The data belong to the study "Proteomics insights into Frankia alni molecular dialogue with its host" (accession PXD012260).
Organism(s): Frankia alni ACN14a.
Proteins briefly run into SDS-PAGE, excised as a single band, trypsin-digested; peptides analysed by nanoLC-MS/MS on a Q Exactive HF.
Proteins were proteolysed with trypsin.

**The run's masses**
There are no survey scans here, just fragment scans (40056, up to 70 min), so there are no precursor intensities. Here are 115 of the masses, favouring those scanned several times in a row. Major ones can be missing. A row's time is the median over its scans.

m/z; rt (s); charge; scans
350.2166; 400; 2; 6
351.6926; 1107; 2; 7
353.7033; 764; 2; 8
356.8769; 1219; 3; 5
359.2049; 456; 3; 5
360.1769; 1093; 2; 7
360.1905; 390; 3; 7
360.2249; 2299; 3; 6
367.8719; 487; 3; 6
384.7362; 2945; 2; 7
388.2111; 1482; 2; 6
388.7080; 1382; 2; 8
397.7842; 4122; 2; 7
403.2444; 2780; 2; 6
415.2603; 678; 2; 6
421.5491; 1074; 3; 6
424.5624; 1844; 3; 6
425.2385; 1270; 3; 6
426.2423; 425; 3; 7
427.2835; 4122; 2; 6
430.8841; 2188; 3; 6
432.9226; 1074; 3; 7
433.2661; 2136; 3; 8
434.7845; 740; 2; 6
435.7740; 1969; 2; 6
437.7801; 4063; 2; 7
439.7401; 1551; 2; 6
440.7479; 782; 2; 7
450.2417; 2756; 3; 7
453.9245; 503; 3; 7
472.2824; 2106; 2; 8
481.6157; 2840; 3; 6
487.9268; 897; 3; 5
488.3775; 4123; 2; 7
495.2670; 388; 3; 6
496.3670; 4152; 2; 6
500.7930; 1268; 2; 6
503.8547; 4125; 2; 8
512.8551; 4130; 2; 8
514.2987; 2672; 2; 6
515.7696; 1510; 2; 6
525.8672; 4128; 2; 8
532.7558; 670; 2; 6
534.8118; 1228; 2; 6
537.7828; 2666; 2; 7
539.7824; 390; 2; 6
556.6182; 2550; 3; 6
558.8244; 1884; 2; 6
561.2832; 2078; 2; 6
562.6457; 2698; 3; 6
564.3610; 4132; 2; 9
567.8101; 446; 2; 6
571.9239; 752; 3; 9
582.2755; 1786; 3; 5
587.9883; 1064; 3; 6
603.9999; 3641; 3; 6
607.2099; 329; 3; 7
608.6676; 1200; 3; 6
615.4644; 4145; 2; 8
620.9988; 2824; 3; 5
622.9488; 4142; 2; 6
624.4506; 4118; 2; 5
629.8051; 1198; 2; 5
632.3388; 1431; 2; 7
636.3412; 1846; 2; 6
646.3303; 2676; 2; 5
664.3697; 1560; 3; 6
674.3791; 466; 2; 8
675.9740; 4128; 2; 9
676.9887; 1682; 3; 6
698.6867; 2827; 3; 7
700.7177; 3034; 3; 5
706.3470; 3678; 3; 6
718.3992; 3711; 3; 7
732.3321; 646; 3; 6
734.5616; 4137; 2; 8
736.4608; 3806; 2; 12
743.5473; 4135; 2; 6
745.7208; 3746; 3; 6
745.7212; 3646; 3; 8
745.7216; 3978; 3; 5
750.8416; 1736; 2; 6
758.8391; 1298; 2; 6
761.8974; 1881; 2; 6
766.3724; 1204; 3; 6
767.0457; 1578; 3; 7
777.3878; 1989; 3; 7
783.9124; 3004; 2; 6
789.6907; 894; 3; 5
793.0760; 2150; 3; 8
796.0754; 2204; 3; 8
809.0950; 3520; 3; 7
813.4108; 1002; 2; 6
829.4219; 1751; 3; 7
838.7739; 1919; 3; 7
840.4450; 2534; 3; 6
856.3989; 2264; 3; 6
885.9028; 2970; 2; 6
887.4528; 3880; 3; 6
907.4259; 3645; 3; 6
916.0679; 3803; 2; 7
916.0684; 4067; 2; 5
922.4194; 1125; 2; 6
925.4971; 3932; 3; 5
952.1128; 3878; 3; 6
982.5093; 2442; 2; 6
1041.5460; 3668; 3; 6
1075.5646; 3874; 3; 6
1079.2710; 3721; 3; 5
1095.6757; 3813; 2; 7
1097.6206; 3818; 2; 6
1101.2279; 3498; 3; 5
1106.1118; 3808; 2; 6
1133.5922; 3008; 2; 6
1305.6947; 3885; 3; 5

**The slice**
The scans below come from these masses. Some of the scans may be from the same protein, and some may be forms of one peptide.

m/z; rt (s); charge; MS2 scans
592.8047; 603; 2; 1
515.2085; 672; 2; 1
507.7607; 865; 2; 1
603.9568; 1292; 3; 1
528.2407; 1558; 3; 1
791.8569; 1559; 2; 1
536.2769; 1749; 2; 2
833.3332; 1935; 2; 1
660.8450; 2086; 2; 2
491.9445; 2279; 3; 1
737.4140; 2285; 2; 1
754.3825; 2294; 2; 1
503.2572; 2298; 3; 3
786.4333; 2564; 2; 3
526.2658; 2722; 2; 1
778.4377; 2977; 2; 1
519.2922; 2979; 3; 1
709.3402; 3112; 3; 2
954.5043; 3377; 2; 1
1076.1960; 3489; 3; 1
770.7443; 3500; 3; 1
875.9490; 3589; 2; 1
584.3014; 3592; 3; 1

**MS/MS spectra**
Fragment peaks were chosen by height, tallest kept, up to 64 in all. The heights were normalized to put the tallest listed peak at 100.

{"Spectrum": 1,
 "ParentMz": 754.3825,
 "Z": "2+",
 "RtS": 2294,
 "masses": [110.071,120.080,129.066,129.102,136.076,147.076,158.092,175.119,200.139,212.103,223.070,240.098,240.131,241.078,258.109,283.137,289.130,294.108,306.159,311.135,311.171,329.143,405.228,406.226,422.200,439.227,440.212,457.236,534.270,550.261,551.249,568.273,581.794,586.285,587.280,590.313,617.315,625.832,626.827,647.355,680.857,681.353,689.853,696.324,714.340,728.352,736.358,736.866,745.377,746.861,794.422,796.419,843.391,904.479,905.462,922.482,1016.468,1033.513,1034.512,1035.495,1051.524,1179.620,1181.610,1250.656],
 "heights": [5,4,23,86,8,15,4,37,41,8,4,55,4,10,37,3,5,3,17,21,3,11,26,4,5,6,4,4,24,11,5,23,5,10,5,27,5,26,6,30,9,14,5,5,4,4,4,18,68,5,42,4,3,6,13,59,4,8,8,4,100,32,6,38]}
Ions assigned: {"175.119": "y1", "306.159": "y2", "405.228": "y3", "534.270": "y4", "647.355": "y5", "794.422": "y6", "922.482": "y7", "1051.524": "y8", "1179.620": "y9", "590.313": "y9^2", "1250.656": "y10", "625.832": "y10^2", "258.109": "b2", "329.143": "b3", "457.236": "b4", "586.285": "b5", "714.340": "b6", "158.092": "y1-17", "289.130": "y2-17", "904.479": "y7-18", "905.462": "y7-17", "1033.513": "y8-18", "617.315": "y10-17^2", "680.857": "y11-18^2", "681.353": "y11-17^2", "240.098": "b2-18", "311.135": "b3-18", "439.227": "b4-18", "440.212": "b4-17", "568.273": "b5-18", "422.200": "b7-18^2", "745.377": "precursor-18^2", "200.139": "int. AK", "120.080": "immonium F", "1034.512": "y8-18+i"}
Best candidate: EQAKEQFLEVMR (99%)

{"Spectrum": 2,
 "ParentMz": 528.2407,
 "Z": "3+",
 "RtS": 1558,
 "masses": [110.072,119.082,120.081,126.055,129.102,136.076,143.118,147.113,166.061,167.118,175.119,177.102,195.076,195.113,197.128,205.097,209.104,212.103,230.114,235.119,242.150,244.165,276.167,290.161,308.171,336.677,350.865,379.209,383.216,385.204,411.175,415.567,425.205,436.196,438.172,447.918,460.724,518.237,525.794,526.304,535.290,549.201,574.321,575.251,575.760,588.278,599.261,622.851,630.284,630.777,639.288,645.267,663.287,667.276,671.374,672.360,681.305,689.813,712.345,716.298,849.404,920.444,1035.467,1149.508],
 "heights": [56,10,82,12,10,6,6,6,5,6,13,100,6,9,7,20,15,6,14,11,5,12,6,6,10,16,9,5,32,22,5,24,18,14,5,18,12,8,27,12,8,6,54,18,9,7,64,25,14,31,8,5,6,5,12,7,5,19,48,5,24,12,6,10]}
Ions assigned: {"175.119": "y1", "276.167": "y2", "436.196": "y3", "599.261": "y4", "712.345": "y5", "849.404": "y6", "425.205": "y6^2", "920.444": "y7", "460.724": "y7^2", "1035.467": "y8", "518.237": "y8^2", "1149.508": "y9", "639.288": "y10^2", "689.813": "y11^2", "205.097": "b2", "630.284": "y10-18^2", "630.777": "y10-17^2", "681.305": "y11-17^2", "645.267": "b6-18", "716.298": "b7-18", "177.102": "a2", "209.104": "int. AH", "212.103": "int. TQ-18", "230.114": "int. TQ", "438.172": "int. NDAH", "110.072": "immonium H", "120.081": "immonium F", "136.076": "immonium Y"}
Best candidate: GFTQNDAHIYC(+57.02)TR (99%)

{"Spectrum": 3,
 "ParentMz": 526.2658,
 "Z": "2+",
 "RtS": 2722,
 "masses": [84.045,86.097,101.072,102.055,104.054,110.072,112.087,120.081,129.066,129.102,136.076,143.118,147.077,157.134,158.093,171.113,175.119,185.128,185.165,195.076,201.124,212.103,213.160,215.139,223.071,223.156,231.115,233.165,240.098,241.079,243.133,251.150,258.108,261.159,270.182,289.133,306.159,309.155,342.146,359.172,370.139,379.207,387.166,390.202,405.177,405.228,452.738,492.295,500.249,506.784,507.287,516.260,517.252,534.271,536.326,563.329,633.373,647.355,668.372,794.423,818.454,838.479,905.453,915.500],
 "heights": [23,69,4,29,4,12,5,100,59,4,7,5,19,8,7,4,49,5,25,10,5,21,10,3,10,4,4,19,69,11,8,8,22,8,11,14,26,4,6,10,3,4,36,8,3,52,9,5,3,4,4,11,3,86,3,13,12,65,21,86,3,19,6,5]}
Compared with scan 1, this peptide measures about 456.23 Da lighter. Recurring here: scan 1's b2, y1, y2, y3, y4, y5 and y6.
Ions assigned: {"175.119": "y1", "306.159": "y2", "405.228": "y3", "534.271": "y4", "647.355": "y5", "794.423": "y6", "258.108": "b2", "405.177": "b3", "158.093": "y1-17", "289.133": "y2-17", "516.260": "y4-18", "905.453": "y7-17", "452.738": "y7-18^2", "240.098": "b2-18", "241.079": "b2-17", "387.166": "b3-18", "500.249": "b4-18", "102.055": "a1", "215.139": "int. LE-28", "231.115": "int. VM", "233.165": "int. FL-28", "243.133": "int. LE", "261.159": "int. FL", "390.202": "int. FLE", "84.045": "immonium E-18", "86.097": "immonium L/I", "101.072": "immonium Q", "104.054": "immonium M", "112.087": "immonium R-17", "120.081": "immonium F"}
Best candidate: EQFLEVMR (99%)
Probably mixed in: HLAGIAPPNAPFTIR (3+, m/z 525.63): b2 251.150, b4 379.207, b5 492.295, b6 563.329, y5 633.373, y7 818.454, y8 915.500

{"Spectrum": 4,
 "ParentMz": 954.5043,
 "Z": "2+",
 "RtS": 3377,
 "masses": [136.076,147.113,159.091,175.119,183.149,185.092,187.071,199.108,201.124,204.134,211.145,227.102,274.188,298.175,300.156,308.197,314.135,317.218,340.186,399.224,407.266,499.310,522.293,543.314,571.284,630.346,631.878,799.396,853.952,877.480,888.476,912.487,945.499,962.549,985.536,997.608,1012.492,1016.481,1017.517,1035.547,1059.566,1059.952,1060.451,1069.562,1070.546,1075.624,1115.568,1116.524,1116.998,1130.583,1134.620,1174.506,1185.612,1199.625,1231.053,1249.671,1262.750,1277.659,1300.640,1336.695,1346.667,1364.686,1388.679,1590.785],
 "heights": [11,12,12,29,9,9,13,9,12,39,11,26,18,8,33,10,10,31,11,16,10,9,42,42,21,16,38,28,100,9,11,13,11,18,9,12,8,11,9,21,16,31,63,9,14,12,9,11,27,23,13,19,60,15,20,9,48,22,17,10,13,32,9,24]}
Ions assigned: {"147.113": "y1", "204.134": "y2", "317.218": "y3", "543.314": "y5", "630.346": "y6", "571.284": "b5", "799.396": "b7", "912.487": "b8", "1130.583": "b10", "1277.659": "b11", "1364.686": "b12", "1590.785": "b14", "1346.667": "b12-18", "1336.695": "a12", "300.156": "int. IGE", "314.135": "int. SPE", "340.186": "int. PEI"}
Best candidate: RIGEDLDLFAFSPEIGK with an M+1 precursor (99%)

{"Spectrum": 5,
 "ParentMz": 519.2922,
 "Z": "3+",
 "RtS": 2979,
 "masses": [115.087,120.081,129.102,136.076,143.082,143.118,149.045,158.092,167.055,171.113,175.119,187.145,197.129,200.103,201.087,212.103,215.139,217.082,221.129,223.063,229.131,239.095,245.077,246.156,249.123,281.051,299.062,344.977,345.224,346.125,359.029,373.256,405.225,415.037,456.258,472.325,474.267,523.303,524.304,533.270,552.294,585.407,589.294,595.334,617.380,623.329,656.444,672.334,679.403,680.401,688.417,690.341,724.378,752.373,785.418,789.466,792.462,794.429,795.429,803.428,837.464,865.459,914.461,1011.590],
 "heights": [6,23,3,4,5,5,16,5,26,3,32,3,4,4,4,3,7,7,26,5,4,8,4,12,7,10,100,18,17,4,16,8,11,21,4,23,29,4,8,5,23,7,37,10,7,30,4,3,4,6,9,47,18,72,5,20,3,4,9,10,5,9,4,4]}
Ions assigned: {"175.119": "y1", "373.256": "y3", "472.325": "y4", "585.407": "y5", "656.444": "y6", "1011.590": "y10", "143.082": "b2", "200.103": "b3", "158.092": "y1-17", "115.087": "a2"}
Best candidate: AAGLTMSGPNAIVVVR (90%)
Probably mixed in: RFTFAELTDEVAR (3+, m/z 518.94): y2 246.156, y3 345.224, b3 405.225, y4 474.267, b4 552.294, y5 589.294, b5 623.329, y6 690.341, b6 752.373, y7 803.428, b7 865.459

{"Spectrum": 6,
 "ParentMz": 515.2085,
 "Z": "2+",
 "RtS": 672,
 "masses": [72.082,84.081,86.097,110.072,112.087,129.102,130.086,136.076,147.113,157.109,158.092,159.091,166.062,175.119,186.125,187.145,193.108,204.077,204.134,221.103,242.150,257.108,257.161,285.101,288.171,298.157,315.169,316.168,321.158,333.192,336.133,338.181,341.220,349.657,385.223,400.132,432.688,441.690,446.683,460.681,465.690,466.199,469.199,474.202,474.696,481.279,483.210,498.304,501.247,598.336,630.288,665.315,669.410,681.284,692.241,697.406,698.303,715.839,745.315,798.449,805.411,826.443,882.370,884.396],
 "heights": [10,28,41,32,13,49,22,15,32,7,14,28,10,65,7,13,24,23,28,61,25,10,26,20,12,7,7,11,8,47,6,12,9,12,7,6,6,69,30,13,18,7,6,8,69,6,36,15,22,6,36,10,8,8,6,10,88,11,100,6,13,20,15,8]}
Ions assigned: {"175.119": "y1", "338.181": "y2", "501.247": "y3", "630.288": "y4", "745.315": "y5", "882.370": "y6", "441.690": "y6^2", "285.101": "b2", "400.132": "b3", "692.241": "b5", "157.109": "y1-18", "158.092": "y1-17", "321.158": "y2-17", "432.688": "y6-18^2", "221.103": "b2-64", "336.133": "b3-64", "257.108": "a2", "483.210": "precursor-64^2", "110.072": "immonium H", "112.087": "immonium R-17", "136.076": "immonium Y"}
Best candidate: M(+15.99)HDEYYR (99%)

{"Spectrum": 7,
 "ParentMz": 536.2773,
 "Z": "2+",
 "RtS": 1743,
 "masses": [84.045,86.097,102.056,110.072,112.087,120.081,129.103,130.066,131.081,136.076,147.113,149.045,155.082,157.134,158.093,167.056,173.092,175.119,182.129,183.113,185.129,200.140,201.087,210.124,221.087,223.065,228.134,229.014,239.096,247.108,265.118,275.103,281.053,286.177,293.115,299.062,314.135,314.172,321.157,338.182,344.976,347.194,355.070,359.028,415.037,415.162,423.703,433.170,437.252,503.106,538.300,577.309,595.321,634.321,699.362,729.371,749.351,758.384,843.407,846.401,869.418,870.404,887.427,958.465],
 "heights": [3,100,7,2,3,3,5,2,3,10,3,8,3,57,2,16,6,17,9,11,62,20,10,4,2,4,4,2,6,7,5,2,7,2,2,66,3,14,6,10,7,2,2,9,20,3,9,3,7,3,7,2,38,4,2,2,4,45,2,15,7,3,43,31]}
Ions assigned: {"175.119": "y1", "338.182": "y2", "437.252": "y3", "538.300": "y4", "595.321": "y5", "758.384": "y6", "887.427": "y7", "958.465": "y8", "185.129": "b2", "314.172": "b3", "158.093": "y1-17", "321.157": "y2-17", "577.309": "y5-18", "869.418": "y7-18", "870.404": "y7-17", "157.134": "a2", "286.177": "a3", "173.092": "int. AE-28", "201.087": "int. AE", "265.118": "int. EY-28", "275.103": "int. EY-18", "293.115": "int. EY", "84.045": "immonium E-18", "86.097": "immonium L/I", "102.056": "immonium E", "112.087": "immonium R-17", "136.076": "immonium Y"}
Best candidate: IAEYGTVYR (99%)
Probably mixed in: QVPDTWAEK (2+, m/z 537.27): y1 147.113, b2 228.134, y3 347.194, y5 634.321, y6 749.351, y7 846.401

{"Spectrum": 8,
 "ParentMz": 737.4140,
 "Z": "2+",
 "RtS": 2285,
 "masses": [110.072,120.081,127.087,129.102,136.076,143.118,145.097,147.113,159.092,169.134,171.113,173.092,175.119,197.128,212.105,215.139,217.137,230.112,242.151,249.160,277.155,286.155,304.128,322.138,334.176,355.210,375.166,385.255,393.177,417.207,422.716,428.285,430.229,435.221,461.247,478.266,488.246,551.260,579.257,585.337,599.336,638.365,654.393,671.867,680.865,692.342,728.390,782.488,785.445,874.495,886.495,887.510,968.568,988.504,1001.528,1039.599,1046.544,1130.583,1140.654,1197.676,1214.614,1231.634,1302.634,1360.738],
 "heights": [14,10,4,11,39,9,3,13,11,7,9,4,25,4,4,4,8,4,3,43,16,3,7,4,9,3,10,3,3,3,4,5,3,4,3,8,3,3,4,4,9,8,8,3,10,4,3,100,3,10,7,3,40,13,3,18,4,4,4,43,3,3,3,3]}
Ions assigned: {"147.113": "y1", "428.285": "y4", "782.488": "y7", "968.568": "y8", "1039.599": "y9", "1140.654": "y10", "1197.676": "y11", "599.336": "y11^2", "1360.738": "y12", "680.865": "y12^2", "277.155": "b2", "334.176": "b3", "435.221": "b4", "692.342": "b6", "1046.544": "b9", "1214.614": "b11", "129.102": "y1-18", "671.867": "y12-18^2", "417.207": "b4-18", "488.246": "b5-18", "249.160": "a2", "145.097": "int. TA-28", "173.092": "int. TA", "212.105": "int. GTA-18", "230.112": "int. GTA", "304.128": "int. YGT-18", "322.138": "int. YGT", "355.210": "int. PTR", "393.177": "int. YGTA", "136.076": "immonium Y", "159.092": "immonium W"}
Best candidate: IYGTAWPTRPALK (99%)

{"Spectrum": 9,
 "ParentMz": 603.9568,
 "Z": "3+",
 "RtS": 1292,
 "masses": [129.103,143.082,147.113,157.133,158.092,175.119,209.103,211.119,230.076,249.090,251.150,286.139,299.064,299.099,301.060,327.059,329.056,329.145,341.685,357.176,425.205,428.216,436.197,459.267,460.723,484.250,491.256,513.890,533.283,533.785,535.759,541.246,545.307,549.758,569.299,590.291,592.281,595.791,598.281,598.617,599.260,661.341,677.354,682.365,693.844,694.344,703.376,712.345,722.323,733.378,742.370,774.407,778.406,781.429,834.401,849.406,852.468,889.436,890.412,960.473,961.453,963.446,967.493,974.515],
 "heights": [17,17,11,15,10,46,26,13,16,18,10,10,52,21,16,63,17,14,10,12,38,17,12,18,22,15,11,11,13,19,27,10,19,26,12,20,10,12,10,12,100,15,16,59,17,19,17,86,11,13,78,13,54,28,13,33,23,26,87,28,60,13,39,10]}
Compared with scan 2, the neutral mass is about 227.15 Da heavier. Shared peaks include scan 2's y1, y3, y4, y5, y6, y6^2 and y7^2.
Ions assigned: {"175.119": "y1", "436.197": "y3", "599.260": "y4", "712.345": "y5", "849.406": "y6", "425.205": "y6^2", "460.723": "y7^2", "533.283": "b5", "661.341": "b6", "890.412": "b8", "961.453": "b9", "549.758": "b10^2", "158.092": "y1-17", "211.119": "b2-17", "541.246": "b10-17^2", "598.281": "precursor-17^3", "598.617": "precursor-17^3+i"}
Best candidate: ARGFTQNDAHIYC(+57.02)TR (90%)
Probably mixed in: AAVDAVHEAAVR (2+, m/z 604.82): b2 143.082, b4 357.176, b5 428.216, y5 545.307, y6 682.365, y7 781.429, y8 852.468, y9 967.493

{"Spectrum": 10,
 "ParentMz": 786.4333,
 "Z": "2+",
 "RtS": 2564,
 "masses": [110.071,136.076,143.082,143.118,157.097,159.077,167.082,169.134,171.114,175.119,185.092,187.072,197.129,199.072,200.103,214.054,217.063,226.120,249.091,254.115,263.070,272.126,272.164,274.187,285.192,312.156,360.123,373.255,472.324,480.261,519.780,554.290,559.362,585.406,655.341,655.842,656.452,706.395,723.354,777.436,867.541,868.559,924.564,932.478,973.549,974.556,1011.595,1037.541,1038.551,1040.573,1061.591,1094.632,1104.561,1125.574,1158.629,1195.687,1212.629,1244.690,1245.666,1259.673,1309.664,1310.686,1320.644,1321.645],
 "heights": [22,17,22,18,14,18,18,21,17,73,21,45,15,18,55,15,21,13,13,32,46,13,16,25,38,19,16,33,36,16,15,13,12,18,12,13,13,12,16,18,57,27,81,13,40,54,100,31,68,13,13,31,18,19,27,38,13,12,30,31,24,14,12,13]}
Relative to scan 5, this peptide measures about 16.00 Da heavier. Recurring here: that scan's b2, b3, y1, y3, y4, y5, y6 and y10.
Ions assigned: {"175.119": "y1", "274.187": "y2", "373.255": "y3", "472.324": "y4", "585.406": "y5", "656.452": "y6", "867.541": "y8", "924.564": "y9", "1011.595": "y10", "1158.629": "y11", "1259.673": "y12", "143.082": "b2", "200.103": "b3", "1094.632": "y11-64", "1195.687": "y12-64", "706.395": "y14-18^2"}
Best candidate: AAGLTM(+15.99)SGPNAIVVVR (99%)

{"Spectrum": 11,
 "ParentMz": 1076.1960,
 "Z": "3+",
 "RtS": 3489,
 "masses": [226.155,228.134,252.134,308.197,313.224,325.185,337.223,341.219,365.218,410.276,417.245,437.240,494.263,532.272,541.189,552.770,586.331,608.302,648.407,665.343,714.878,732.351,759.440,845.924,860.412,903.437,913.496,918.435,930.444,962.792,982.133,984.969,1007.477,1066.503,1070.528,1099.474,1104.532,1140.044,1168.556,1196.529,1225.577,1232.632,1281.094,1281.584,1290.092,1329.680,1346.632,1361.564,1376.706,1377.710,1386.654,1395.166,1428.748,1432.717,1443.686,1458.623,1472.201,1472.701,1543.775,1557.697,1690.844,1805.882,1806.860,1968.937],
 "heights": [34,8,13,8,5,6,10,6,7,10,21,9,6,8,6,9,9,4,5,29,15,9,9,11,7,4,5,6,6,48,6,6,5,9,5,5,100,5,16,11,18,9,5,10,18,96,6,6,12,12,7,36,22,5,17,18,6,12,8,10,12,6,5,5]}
Ions assigned: {"417.245": "y3", "532.272": "y4", "732.351": "y6", "860.412": "y7", "1007.477": "y8", "1104.532": "y9", "552.770": "y9^2", "1232.632": "y10", "1329.680": "y11", "665.343": "y11^2", "1428.748": "y12", "714.878": "y12^2", "1543.775": "y13", "1690.844": "y14", "845.924": "y14^2", "1805.882": "y15", "903.437": "y15^2", "1968.937": "y16", "984.969": "y16^2", "1066.503": "y17^2", "1140.044": "y18^2", "1168.556": "y19^2", "1225.577": "y20^2", "1290.092": "y21^2", "1346.632": "y22^2", "1395.166": "y23^2", "1443.686": "y24^2", "1472.201": "y25^2", "341.219": "b4", "648.407": "b7", "608.302": "y10-17^2", "1281.094": "y21-18^2", "1281.584": "y21-17^2", "1386.654": "y23-17^2", "759.440": "b8-18", "313.224": "a4", "1070.528": "precursor-17^3", "226.155": "int. PK", "228.134": "int. GIG", "252.134": "int. GPP", "308.197": "int. PPI", "325.185": "int. GIGP", "365.218": "int. IGPP", "437.240": "int. PPIE", "541.189": "int. YDFD", "1472.701": "y25^2+i"}
Best candidate: LGIGPPIENGFYYDFDVPKPFQAEDLER (99%)

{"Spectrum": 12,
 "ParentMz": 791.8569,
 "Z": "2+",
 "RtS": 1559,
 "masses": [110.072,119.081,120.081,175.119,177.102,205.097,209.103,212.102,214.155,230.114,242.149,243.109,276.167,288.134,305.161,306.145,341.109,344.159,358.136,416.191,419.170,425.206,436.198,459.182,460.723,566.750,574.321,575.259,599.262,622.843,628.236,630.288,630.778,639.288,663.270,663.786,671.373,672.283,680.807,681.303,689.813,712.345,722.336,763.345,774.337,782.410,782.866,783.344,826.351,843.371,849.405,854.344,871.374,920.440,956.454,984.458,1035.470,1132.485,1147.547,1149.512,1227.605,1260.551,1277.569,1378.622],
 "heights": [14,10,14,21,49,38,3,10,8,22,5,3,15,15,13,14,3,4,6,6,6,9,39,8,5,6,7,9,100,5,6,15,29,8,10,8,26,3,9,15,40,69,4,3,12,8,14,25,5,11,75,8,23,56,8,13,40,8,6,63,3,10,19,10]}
The same neutral mass as scan 2, at another charge and at about the same time. The peaks in common include that scan's y6, y6^2, y7, y7^2, y8, y9, y10^2 and y11^2.
Ions assigned: {"175.119": "y1", "276.167": "y2", "436.198": "y3", "599.262": "y4", "712.345": "y5", "849.405": "y6", "425.206": "y6^2", "920.440": "y7", "460.723": "y7^2", "1035.470": "y8", "1149.512": "y9", "575.259": "y9^2", "1277.569": "y10", "639.288": "y10^2", "1378.622": "y11", "689.813": "y11^2", "763.345": "y12^2", "205.097": "b2", "306.145": "b3", "663.270": "b6", "871.374": "b8", "984.458": "b9", "419.170": "y3-17", "1132.485": "y9-17", "566.750": "y9-17^2", "1260.551": "y10-17", "630.288": "y10-18^2", "630.778": "y10-17^2", "680.807": "y11-18^2", "681.303": "y11-17^2", "288.134": "b3-18", "416.191": "b4-18", "854.344": "b8-17", "177.102": "a2", "843.371": "a8", "956.454": "a9", "783.344": "precursor-17^2", "209.103": "int. AH", "212.102": "int. TQ-18", "230.114": "int. TQ", "243.109": "int. QN", "344.159": "int. TQN", "358.136": "int. QND", "459.182": "int. TQND", "110.072": "immonium H", "120.081": "immonium F"}
Best candidate: GFTQNDAHIYC(+57.02)TR (99%)

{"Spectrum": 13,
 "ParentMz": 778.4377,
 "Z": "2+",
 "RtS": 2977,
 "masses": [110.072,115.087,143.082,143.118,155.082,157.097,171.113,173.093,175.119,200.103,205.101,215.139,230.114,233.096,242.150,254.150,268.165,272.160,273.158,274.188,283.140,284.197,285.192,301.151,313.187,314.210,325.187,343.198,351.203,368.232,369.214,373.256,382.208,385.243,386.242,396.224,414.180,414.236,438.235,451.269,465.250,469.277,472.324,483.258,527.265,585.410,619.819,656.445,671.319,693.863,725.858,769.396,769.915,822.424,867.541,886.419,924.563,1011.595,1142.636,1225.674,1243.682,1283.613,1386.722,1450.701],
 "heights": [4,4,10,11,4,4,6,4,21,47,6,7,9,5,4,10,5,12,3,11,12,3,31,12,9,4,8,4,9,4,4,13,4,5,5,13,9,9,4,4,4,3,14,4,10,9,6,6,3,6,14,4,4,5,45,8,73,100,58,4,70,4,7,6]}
The same neutral mass as scan 5, in a different charge state and at about the same time. Recurring here: that scan's b2, b3, y1, y3, y4, y5, y6 and y10.
Ions assigned: {"175.119": "y1", "274.188": "y2", "373.256": "y3", "472.324": "y4", "585.410": "y5", "656.445": "y6", "867.541": "y8", "924.563": "y9", "1011.595": "y10", "1142.636": "y11", "1243.682": "y12", "143.082": "b2", "200.103": "b3", "313.187": "b4", "414.236": "b5", "1225.674": "y12-18", "396.224": "b5-18", "527.265": "b6-18", "671.319": "b8-18", "115.087": "a2", "285.192": "a4", "386.242": "a5", "769.915": "precursor-17^2", "143.118": "int. GL-28", "155.082": "int. GP", "171.113": "int. GL", "205.101": "int. TM-28", "215.139": "int. LT", "233.096": "int. TM", "242.150": "int. AGL", "254.150": "int. GLT-18", "272.160": "int. GLT", "283.140": "int. PNA", "284.197": "int. AIV", "343.198": "int. AGLT"}
Best candidate: AAGLTMSGPNAIVVVR (99%)

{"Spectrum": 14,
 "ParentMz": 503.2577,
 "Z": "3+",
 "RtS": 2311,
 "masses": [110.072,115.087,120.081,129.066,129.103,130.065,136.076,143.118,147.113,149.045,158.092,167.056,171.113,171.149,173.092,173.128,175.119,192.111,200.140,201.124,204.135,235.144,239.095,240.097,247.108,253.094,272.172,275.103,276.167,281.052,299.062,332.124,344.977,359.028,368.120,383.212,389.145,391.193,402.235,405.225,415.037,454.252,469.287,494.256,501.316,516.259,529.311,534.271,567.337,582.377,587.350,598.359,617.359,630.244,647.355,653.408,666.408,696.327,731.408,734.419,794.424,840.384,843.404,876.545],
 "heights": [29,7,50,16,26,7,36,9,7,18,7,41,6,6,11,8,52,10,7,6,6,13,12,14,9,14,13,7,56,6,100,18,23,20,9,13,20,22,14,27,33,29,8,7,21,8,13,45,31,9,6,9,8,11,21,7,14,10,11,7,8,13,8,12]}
The same neutral mass as scan 1, at another charge and at about the same time. Shared peaks include scan 1's y1, y3, y4, y5 and y6.
Ions assigned: {"175.119": "y1", "405.225": "y3", "534.271": "y4", "647.355": "y5", "794.424": "y6", "158.092": "y1-17", "516.259": "y4-18", "240.097": "b2-18", "696.327": "b6-18", "843.404": "b7-18", "120.081": "immonium F"}
Best candidate: EQAKEQFLEVMR (90%)

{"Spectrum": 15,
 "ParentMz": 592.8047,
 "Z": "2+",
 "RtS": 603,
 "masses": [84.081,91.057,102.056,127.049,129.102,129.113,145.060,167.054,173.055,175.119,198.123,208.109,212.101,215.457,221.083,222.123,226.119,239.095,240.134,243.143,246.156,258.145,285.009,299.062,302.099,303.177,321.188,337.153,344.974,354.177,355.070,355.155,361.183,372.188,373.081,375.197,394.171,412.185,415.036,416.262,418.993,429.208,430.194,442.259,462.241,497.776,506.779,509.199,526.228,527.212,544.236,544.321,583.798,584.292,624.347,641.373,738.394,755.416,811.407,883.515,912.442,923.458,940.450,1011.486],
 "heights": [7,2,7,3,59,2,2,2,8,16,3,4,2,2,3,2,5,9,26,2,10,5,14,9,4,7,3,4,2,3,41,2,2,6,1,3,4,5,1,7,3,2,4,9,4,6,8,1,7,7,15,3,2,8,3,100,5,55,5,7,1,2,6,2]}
Ions assigned: {"175.119": "y1", "303.177": "y2", "416.262": "y3", "544.321": "y4", "641.373": "y5", "321.188": "y5^2", "755.416": "y6", "883.515": "y7", "442.259": "y7^2", "506.779": "y8^2", "173.055": "b2", "302.099": "b3", "430.194": "b4", "544.236": "b5", "624.347": "y5-17", "738.394": "y6-17", "497.776": "y8-18^2", "412.185": "b4-18", "526.228": "b5-18", "527.212": "b5-17", "145.060": "a2", "583.798": "precursor-18^2", "584.292": "precursor-17^2", "198.123": "int. PQ-28", "226.119": "int. PQ", "240.134": "int. EK-18", "243.143": "int. KN", "258.145": "int. EK", "354.177": "int. EKN-18", "372.188": "int. EKN", "84.081": "immonium K-17", "102.056": "immonium E", "129.113": "immonium R"}
Best candidate: GDEKNPQLQR (99%)
Probably mixed in: PNNLTRDEAR (2+, m/z 593.30): b2 212.101, y2 246.156, y3 375.197, b7 811.407, b8 940.450, b9 1011.486

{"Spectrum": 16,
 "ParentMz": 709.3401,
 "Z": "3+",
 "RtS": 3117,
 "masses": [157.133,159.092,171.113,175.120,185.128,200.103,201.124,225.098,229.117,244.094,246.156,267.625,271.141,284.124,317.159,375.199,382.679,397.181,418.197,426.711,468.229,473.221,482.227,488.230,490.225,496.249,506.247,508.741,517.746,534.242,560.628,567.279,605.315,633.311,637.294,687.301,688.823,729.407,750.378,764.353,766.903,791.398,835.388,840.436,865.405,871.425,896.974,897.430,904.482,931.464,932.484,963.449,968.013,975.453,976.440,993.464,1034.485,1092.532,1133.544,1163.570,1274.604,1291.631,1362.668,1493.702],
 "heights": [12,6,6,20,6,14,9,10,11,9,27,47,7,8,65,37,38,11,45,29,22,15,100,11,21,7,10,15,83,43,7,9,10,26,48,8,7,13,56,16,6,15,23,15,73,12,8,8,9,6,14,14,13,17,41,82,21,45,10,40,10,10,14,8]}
Ions assigned: {"175.120": "y1", "246.156": "y2", "375.199": "y3", "490.225": "y4", "637.294": "y5", "750.378": "y6", "865.405": "y7", "993.464": "y8", "1092.532": "y9", "1163.570": "y10", "1291.631": "y11", "1362.668": "y12", "1493.702": "y13", "225.098": "b2", "397.181": "b4", "534.242": "b5", "267.625": "b5^2", "633.311": "b6", "317.159": "b6^2", "764.353": "b7", "382.679": "b7^2", "835.388": "b8", "418.197": "b8^2", "963.449": "b9", "482.227": "b9^2", "1034.485": "b10", "517.746": "b10^2", "1133.544": "b11", "567.279": "b11^2", "688.823": "b13^2", "975.453": "y8-18", "488.230": "y8-18^2", "1274.604": "y11-17", "473.221": "b9-18^2", "508.741": "b10-18^2", "506.247": "a5", "605.315": "a6", "171.113": "int. AV", "200.103": "int. AQ", "201.124": "int. DL-28", "229.117": "int. DL", "244.094": "int. QD", "271.141": "int. AQA"}
Best candidate: HSTAHVMAQAVQDLFDEAR (99%)

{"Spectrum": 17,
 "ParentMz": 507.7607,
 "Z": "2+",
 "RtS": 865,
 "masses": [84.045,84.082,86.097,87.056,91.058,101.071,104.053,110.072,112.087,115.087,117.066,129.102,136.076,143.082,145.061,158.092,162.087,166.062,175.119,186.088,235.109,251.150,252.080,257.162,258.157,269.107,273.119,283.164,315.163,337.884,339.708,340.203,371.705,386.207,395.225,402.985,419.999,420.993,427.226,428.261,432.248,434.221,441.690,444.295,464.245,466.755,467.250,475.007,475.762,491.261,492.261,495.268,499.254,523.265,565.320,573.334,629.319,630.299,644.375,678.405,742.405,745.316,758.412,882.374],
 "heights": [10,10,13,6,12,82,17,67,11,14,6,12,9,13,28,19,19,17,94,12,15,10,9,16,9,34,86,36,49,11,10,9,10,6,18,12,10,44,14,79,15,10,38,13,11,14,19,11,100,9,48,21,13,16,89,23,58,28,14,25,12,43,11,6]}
Ions assigned: {"175.119": "y1", "492.261": "y4", "629.319": "y5", "315.163": "y5^2", "742.405": "y6", "371.705": "y6^2", "464.245": "y8^2", "145.061": "b2", "273.119": "b3", "386.207": "b4", "523.265": "b5", "158.092": "y1-17", "258.157": "y2-64", "428.261": "y4-64", "565.320": "y5-64", "283.164": "y5-64^2", "678.405": "y6-64", "339.708": "y6-64^2", "427.226": "y7-17^2", "432.248": "y8-64^2", "117.066": "a2", "495.268": "a5", "475.762": "precursor-64^2", "499.254": "precursor-17^2", "84.045": "immonium Q-17", "86.097": "immonium L/I", "101.071": "immonium Q", "104.053": "immonium M", "110.072": "immonium H", "112.087": "immonium R-17"}
Best candidate: SGQLHGLM(+15.99)R (99%)

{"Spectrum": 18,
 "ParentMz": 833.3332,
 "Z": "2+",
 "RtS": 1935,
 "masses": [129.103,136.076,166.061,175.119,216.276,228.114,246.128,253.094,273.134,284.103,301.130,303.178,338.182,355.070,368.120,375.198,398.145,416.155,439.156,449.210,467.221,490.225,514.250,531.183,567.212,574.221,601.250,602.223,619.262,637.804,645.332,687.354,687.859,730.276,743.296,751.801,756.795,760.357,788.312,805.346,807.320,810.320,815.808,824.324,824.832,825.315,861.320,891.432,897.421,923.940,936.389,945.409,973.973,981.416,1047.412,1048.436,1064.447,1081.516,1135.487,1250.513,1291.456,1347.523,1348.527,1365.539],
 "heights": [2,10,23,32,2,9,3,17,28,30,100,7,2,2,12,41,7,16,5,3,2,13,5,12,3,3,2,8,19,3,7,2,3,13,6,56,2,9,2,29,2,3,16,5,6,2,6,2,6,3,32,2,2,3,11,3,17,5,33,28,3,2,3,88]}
Ions assigned: {"175.119": "y1", "375.198": "y3", "490.225": "y4", "619.262": "y5", "805.346": "y6", "936.389": "y7", "1064.447": "y8", "1135.487": "y9", "1250.513": "y10", "1365.539": "y11", "751.801": "y12^2", "301.130": "b2", "416.155": "b3", "531.183": "b4", "602.223": "b5", "730.276": "b6", "861.320": "b7", "1291.456": "b10", "788.312": "y6-17", "1347.523": "y11-18", "1348.527": "y11-17", "743.296": "y12-17^2", "398.145": "b3-18", "273.134": "a2", "574.221": "a5", "824.324": "precursor-18^2", "253.094": "int. HD", "368.120": "int. HDD", "439.156": "int. HDDA", "136.076": "immonium Y", "824.832": "precursor-18^2+i"}
Best candidate: YHDDAQMWEDAER (99%)

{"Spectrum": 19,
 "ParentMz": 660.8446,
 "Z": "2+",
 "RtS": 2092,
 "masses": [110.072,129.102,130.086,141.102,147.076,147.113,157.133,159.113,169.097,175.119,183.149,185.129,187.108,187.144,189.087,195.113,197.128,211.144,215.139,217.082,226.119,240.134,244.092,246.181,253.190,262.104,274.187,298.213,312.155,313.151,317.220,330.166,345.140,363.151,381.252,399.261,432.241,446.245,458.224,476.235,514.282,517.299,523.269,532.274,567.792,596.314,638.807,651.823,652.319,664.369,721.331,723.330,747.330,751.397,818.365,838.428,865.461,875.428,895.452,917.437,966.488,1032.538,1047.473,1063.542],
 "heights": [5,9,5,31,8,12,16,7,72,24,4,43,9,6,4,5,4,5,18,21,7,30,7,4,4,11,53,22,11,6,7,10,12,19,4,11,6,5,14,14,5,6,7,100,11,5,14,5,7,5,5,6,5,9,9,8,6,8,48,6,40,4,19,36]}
Ions assigned: {"147.113": "y1", "246.181": "y2", "317.220": "y3", "517.299": "y5", "664.369": "y6", "751.397": "y7", "838.428": "y8", "895.452": "y9", "966.488": "y10", "1063.542": "y11", "532.274": "y11^2", "567.792": "y12^2", "187.108": "b2", "875.428": "b10", "129.102": "y1-18", "130.086": "y1-17", "523.269": "y11-18^2", "169.097": "b2-18", "240.134": "b3-18", "159.113": "a2", "226.119": "int. PAG", "313.151": "int. PAGS"}
Best candidate: VSAPAGSSFAEAVK (99%)

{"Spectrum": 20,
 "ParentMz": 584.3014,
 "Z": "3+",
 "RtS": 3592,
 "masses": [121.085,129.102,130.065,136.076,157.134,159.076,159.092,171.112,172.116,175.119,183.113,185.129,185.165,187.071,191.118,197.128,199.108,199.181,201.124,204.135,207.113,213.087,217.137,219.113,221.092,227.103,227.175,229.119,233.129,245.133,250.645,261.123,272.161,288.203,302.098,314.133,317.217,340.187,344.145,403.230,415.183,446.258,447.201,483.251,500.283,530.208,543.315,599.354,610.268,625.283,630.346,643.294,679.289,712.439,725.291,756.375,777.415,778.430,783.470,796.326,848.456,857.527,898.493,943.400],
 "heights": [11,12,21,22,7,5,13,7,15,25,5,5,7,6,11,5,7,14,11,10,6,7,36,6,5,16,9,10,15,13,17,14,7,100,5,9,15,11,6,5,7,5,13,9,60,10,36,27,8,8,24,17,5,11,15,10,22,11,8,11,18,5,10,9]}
Ions assigned: {"204.135": "y2", "317.217": "y3", "446.258": "y4", "543.315": "y5", "272.161": "y5^2", "630.346": "y6", "777.415": "y7", "848.456": "y8", "171.112": "b2", "415.183": "b4", "643.294": "b6", "756.375": "b7", "129.102": "y1-18", "625.283": "b6-18", "302.098": "int. GED", "314.133": "int. SPE", "340.187": "int. PEI", "344.145": "int. DLD"}
Best candidate: IGEDLDLFAFSPEIGK (99%)
Probably mixed in: MLPYWYDAIVPDLR (3+, m/z 584.63): y1 175.119, b2 245.133, y2 288.203, y3 403.230, y4 500.283, y5 599.354, y6 712.439, y7 783.470

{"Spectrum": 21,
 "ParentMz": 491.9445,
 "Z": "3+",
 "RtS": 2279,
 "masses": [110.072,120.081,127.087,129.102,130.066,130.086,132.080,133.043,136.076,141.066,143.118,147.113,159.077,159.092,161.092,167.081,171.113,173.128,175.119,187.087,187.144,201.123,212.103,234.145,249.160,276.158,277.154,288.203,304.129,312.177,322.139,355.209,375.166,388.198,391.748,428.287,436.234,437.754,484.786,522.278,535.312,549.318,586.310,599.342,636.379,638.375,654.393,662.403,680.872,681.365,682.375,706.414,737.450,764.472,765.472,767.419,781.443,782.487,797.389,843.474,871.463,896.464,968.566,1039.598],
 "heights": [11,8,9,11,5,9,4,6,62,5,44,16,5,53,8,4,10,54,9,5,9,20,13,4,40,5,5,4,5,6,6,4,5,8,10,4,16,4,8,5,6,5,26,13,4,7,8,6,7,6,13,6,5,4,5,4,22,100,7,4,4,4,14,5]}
The same neutral mass as scan 8, in a different charge state and at about the same time. The peaks in common include that scan's b2, y1, y4, y7, y8, y9, y11^2 and y12^2.
Ions assigned: {"147.113": "y1", "428.287": "y4", "782.487": "y7", "391.748": "y7^2", "968.566": "y8", "484.786": "y8^2", "1039.598": "y9", "599.342": "y11^2", "680.872": "y12^2", "277.154": "b2", "129.102": "y1-18", "130.086": "y1-17", "764.472": "y7-18", "249.160": "a2", "141.066": "int. GT-18", "159.077": "int. GT", "304.129": "int. YGT-18", "322.139": "int. YGT", "355.209": "int. PTR", "636.379": "int. PTRPAL", "136.076": "immonium Y", "159.092": "immonium W"}
Best candidate: IYGTAWPTRPALK (99%)

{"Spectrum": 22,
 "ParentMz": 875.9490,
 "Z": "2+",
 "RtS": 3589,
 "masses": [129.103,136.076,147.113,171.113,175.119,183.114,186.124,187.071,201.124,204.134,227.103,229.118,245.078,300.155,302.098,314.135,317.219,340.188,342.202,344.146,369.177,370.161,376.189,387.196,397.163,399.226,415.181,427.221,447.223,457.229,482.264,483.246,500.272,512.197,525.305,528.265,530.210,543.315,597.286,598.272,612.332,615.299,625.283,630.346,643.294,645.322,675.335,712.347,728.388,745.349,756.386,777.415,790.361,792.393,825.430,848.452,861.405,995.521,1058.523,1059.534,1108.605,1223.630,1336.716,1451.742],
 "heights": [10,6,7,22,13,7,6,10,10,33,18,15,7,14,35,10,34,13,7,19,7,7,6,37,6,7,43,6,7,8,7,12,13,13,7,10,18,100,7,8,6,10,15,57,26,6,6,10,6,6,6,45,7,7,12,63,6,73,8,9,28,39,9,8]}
Same neutral mass as scan 20, at another charge and at about the same time. Shared peaks include scan 20's b4, b6, y2, y3, y5, y6, y7 and y8.
Ions assigned: {"147.113": "y1", "204.134": "y2", "317.219": "y3", "543.315": "y5", "630.346": "y6", "777.415": "y7", "848.452": "y8", "995.521": "y9", "1108.605": "y10", "1223.630": "y11", "1336.716": "y12", "1451.742": "y13", "171.113": "b2", "300.155": "b3", "415.181": "b4", "528.265": "b5", "643.294": "b6", "129.103": "y1-18", "186.124": "y2-18", "525.305": "y5-18", "612.332": "y6-18", "625.283": "b6-18", "500.272": "a5", "615.299": "a6", "187.071": "int. GE", "201.124": "int. DL-28", "227.103": "int. PE", "229.118": "int. DL", "245.078": "int. ED", "302.098": "int. GED", "314.135": "int. SPE", "340.188": "int. PEI", "342.202": "int. LDL", "344.146": "int. DLD", "376.189": "int. DLF", "427.221": "int. SPEI", "447.223": "int. DLFA", "457.229": "int. DLDL"}
Best candidate: IGEDLDLFAFSPEIGK (99%)
Probably mixed in: AHAEFGVLPWSNAAISGWILDPDR (3+, m/z 874.78): y1 175.119, y3 387.196, b7 712.347, b8 825.430, y9 1058.523

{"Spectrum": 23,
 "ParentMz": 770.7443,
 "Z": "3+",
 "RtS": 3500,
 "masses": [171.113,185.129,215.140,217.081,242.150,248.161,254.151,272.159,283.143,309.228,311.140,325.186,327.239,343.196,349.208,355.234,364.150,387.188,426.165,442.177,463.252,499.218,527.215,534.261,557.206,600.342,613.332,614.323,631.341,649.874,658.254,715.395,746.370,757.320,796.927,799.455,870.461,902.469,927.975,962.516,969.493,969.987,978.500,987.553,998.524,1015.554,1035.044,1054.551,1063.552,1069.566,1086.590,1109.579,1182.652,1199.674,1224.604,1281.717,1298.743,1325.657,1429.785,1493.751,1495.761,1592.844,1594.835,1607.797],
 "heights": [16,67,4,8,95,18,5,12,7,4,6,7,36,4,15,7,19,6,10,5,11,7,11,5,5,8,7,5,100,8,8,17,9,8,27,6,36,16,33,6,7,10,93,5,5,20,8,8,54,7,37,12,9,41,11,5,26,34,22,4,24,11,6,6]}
Ions assigned: {"248.161": "y2", "349.208": "y3", "463.252": "y4", "631.341": "y6", "746.370": "y7", "902.469": "y8", "1015.554": "y9", "1086.590": "y10", "1199.674": "y11", "600.342": "y11^2", "1298.743": "y12", "649.874": "y12^2", "1429.785": "y13", "715.395": "y13^2", "1592.844": "y14", "796.927": "y14^2", "870.461": "y15^2", "927.975": "y16^2", "978.500": "y17^2", "1035.044": "y18^2", "1063.552": "y19^2", "185.129": "b2", "242.150": "b3", "355.234": "b4", "613.332": "y6-18", "998.524": "y9-17", "1069.566": "y10-17", "1182.652": "y11-17", "1281.717": "y12-17", "969.493": "y17-18^2", "969.987": "y17-17^2", "1054.551": "y19-18^2", "327.239": "a4", "171.113": "int. LG", "215.140": "int. IT", "217.081": "int. TD", "254.151": "int. GIT-18", "272.159": "int. GIT", "283.143": "int. PAN", "311.140": "int. FY", "364.150": "int. TDF", "387.188": "int. GITD", "426.165": "int. DFY", "442.177": "int. FYM", "527.215": "int. TDFY", "557.206": "int. DFYM"}
Best candidate: ALGITDFYMVLALRDPANTTK (99%)

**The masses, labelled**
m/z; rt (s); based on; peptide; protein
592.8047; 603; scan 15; GDEKNPQLQR; thrS
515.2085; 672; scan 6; M(+15.99)HDEYYR; thrS
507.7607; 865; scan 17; SGQLHGLM(+15.99)R; thrS
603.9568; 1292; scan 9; ARGFTQNDAHIYC(+57.02)TR; thrS
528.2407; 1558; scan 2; GFTQNDAHIYC(+57.02)TR; thrS
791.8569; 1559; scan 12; GFTQNDAHIYC(+57.02)TR; thrS
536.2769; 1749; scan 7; IAEYGTVYR; thrS
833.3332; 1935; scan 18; YHDDAQMWEDAER; thrS
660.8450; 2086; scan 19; VSAPAGSSFAEAVK; thrS
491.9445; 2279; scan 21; IYGTAWPTRPALK; thrS
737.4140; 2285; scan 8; IYGTAWPTRPALK; thrS
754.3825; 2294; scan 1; EQAKEQFLEVMR; thrS
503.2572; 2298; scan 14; EQAKEQFLEVMR; thrS
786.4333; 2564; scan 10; AAGLTM(+15.99)SGPNAIVVVR; thrS
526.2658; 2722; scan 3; EQFLEVMR; thrS
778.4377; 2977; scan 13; AAGLTMSGPNAIVVVR; thrS
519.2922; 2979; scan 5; AAGLTMSGPNAIVVVR; thrS
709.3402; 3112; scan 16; HSTAHVMAQAVQDLFDEAR; thrS
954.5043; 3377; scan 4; RIGEDLDLFAFSPEIGK with an M+1 precursor; thrS
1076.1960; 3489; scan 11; LGIGPPIENGFYYDFDVPKPFQAEDLER; thrS
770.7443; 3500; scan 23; ALGITDFYMVLALRDPANTTK; thrS
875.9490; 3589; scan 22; IGEDLDLFAFSPEIGK; thrS
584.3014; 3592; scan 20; IGEDLDLFAFSPEIGK; thrS

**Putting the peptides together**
- Scans 1, 2, 3, 4, 5, 6, 7, 8, 9, 10, 11, 12, 13, 14, 15, 16, 17, 18, 19, 20, 21, 22 and 23: 17 peptides of Threonine--tRNA ligase (thrS, Q0RTX6). These scans cover residues 13-42, 77-123, 227-249, 265-281, 376-384 and 388-464 of its 682 residues.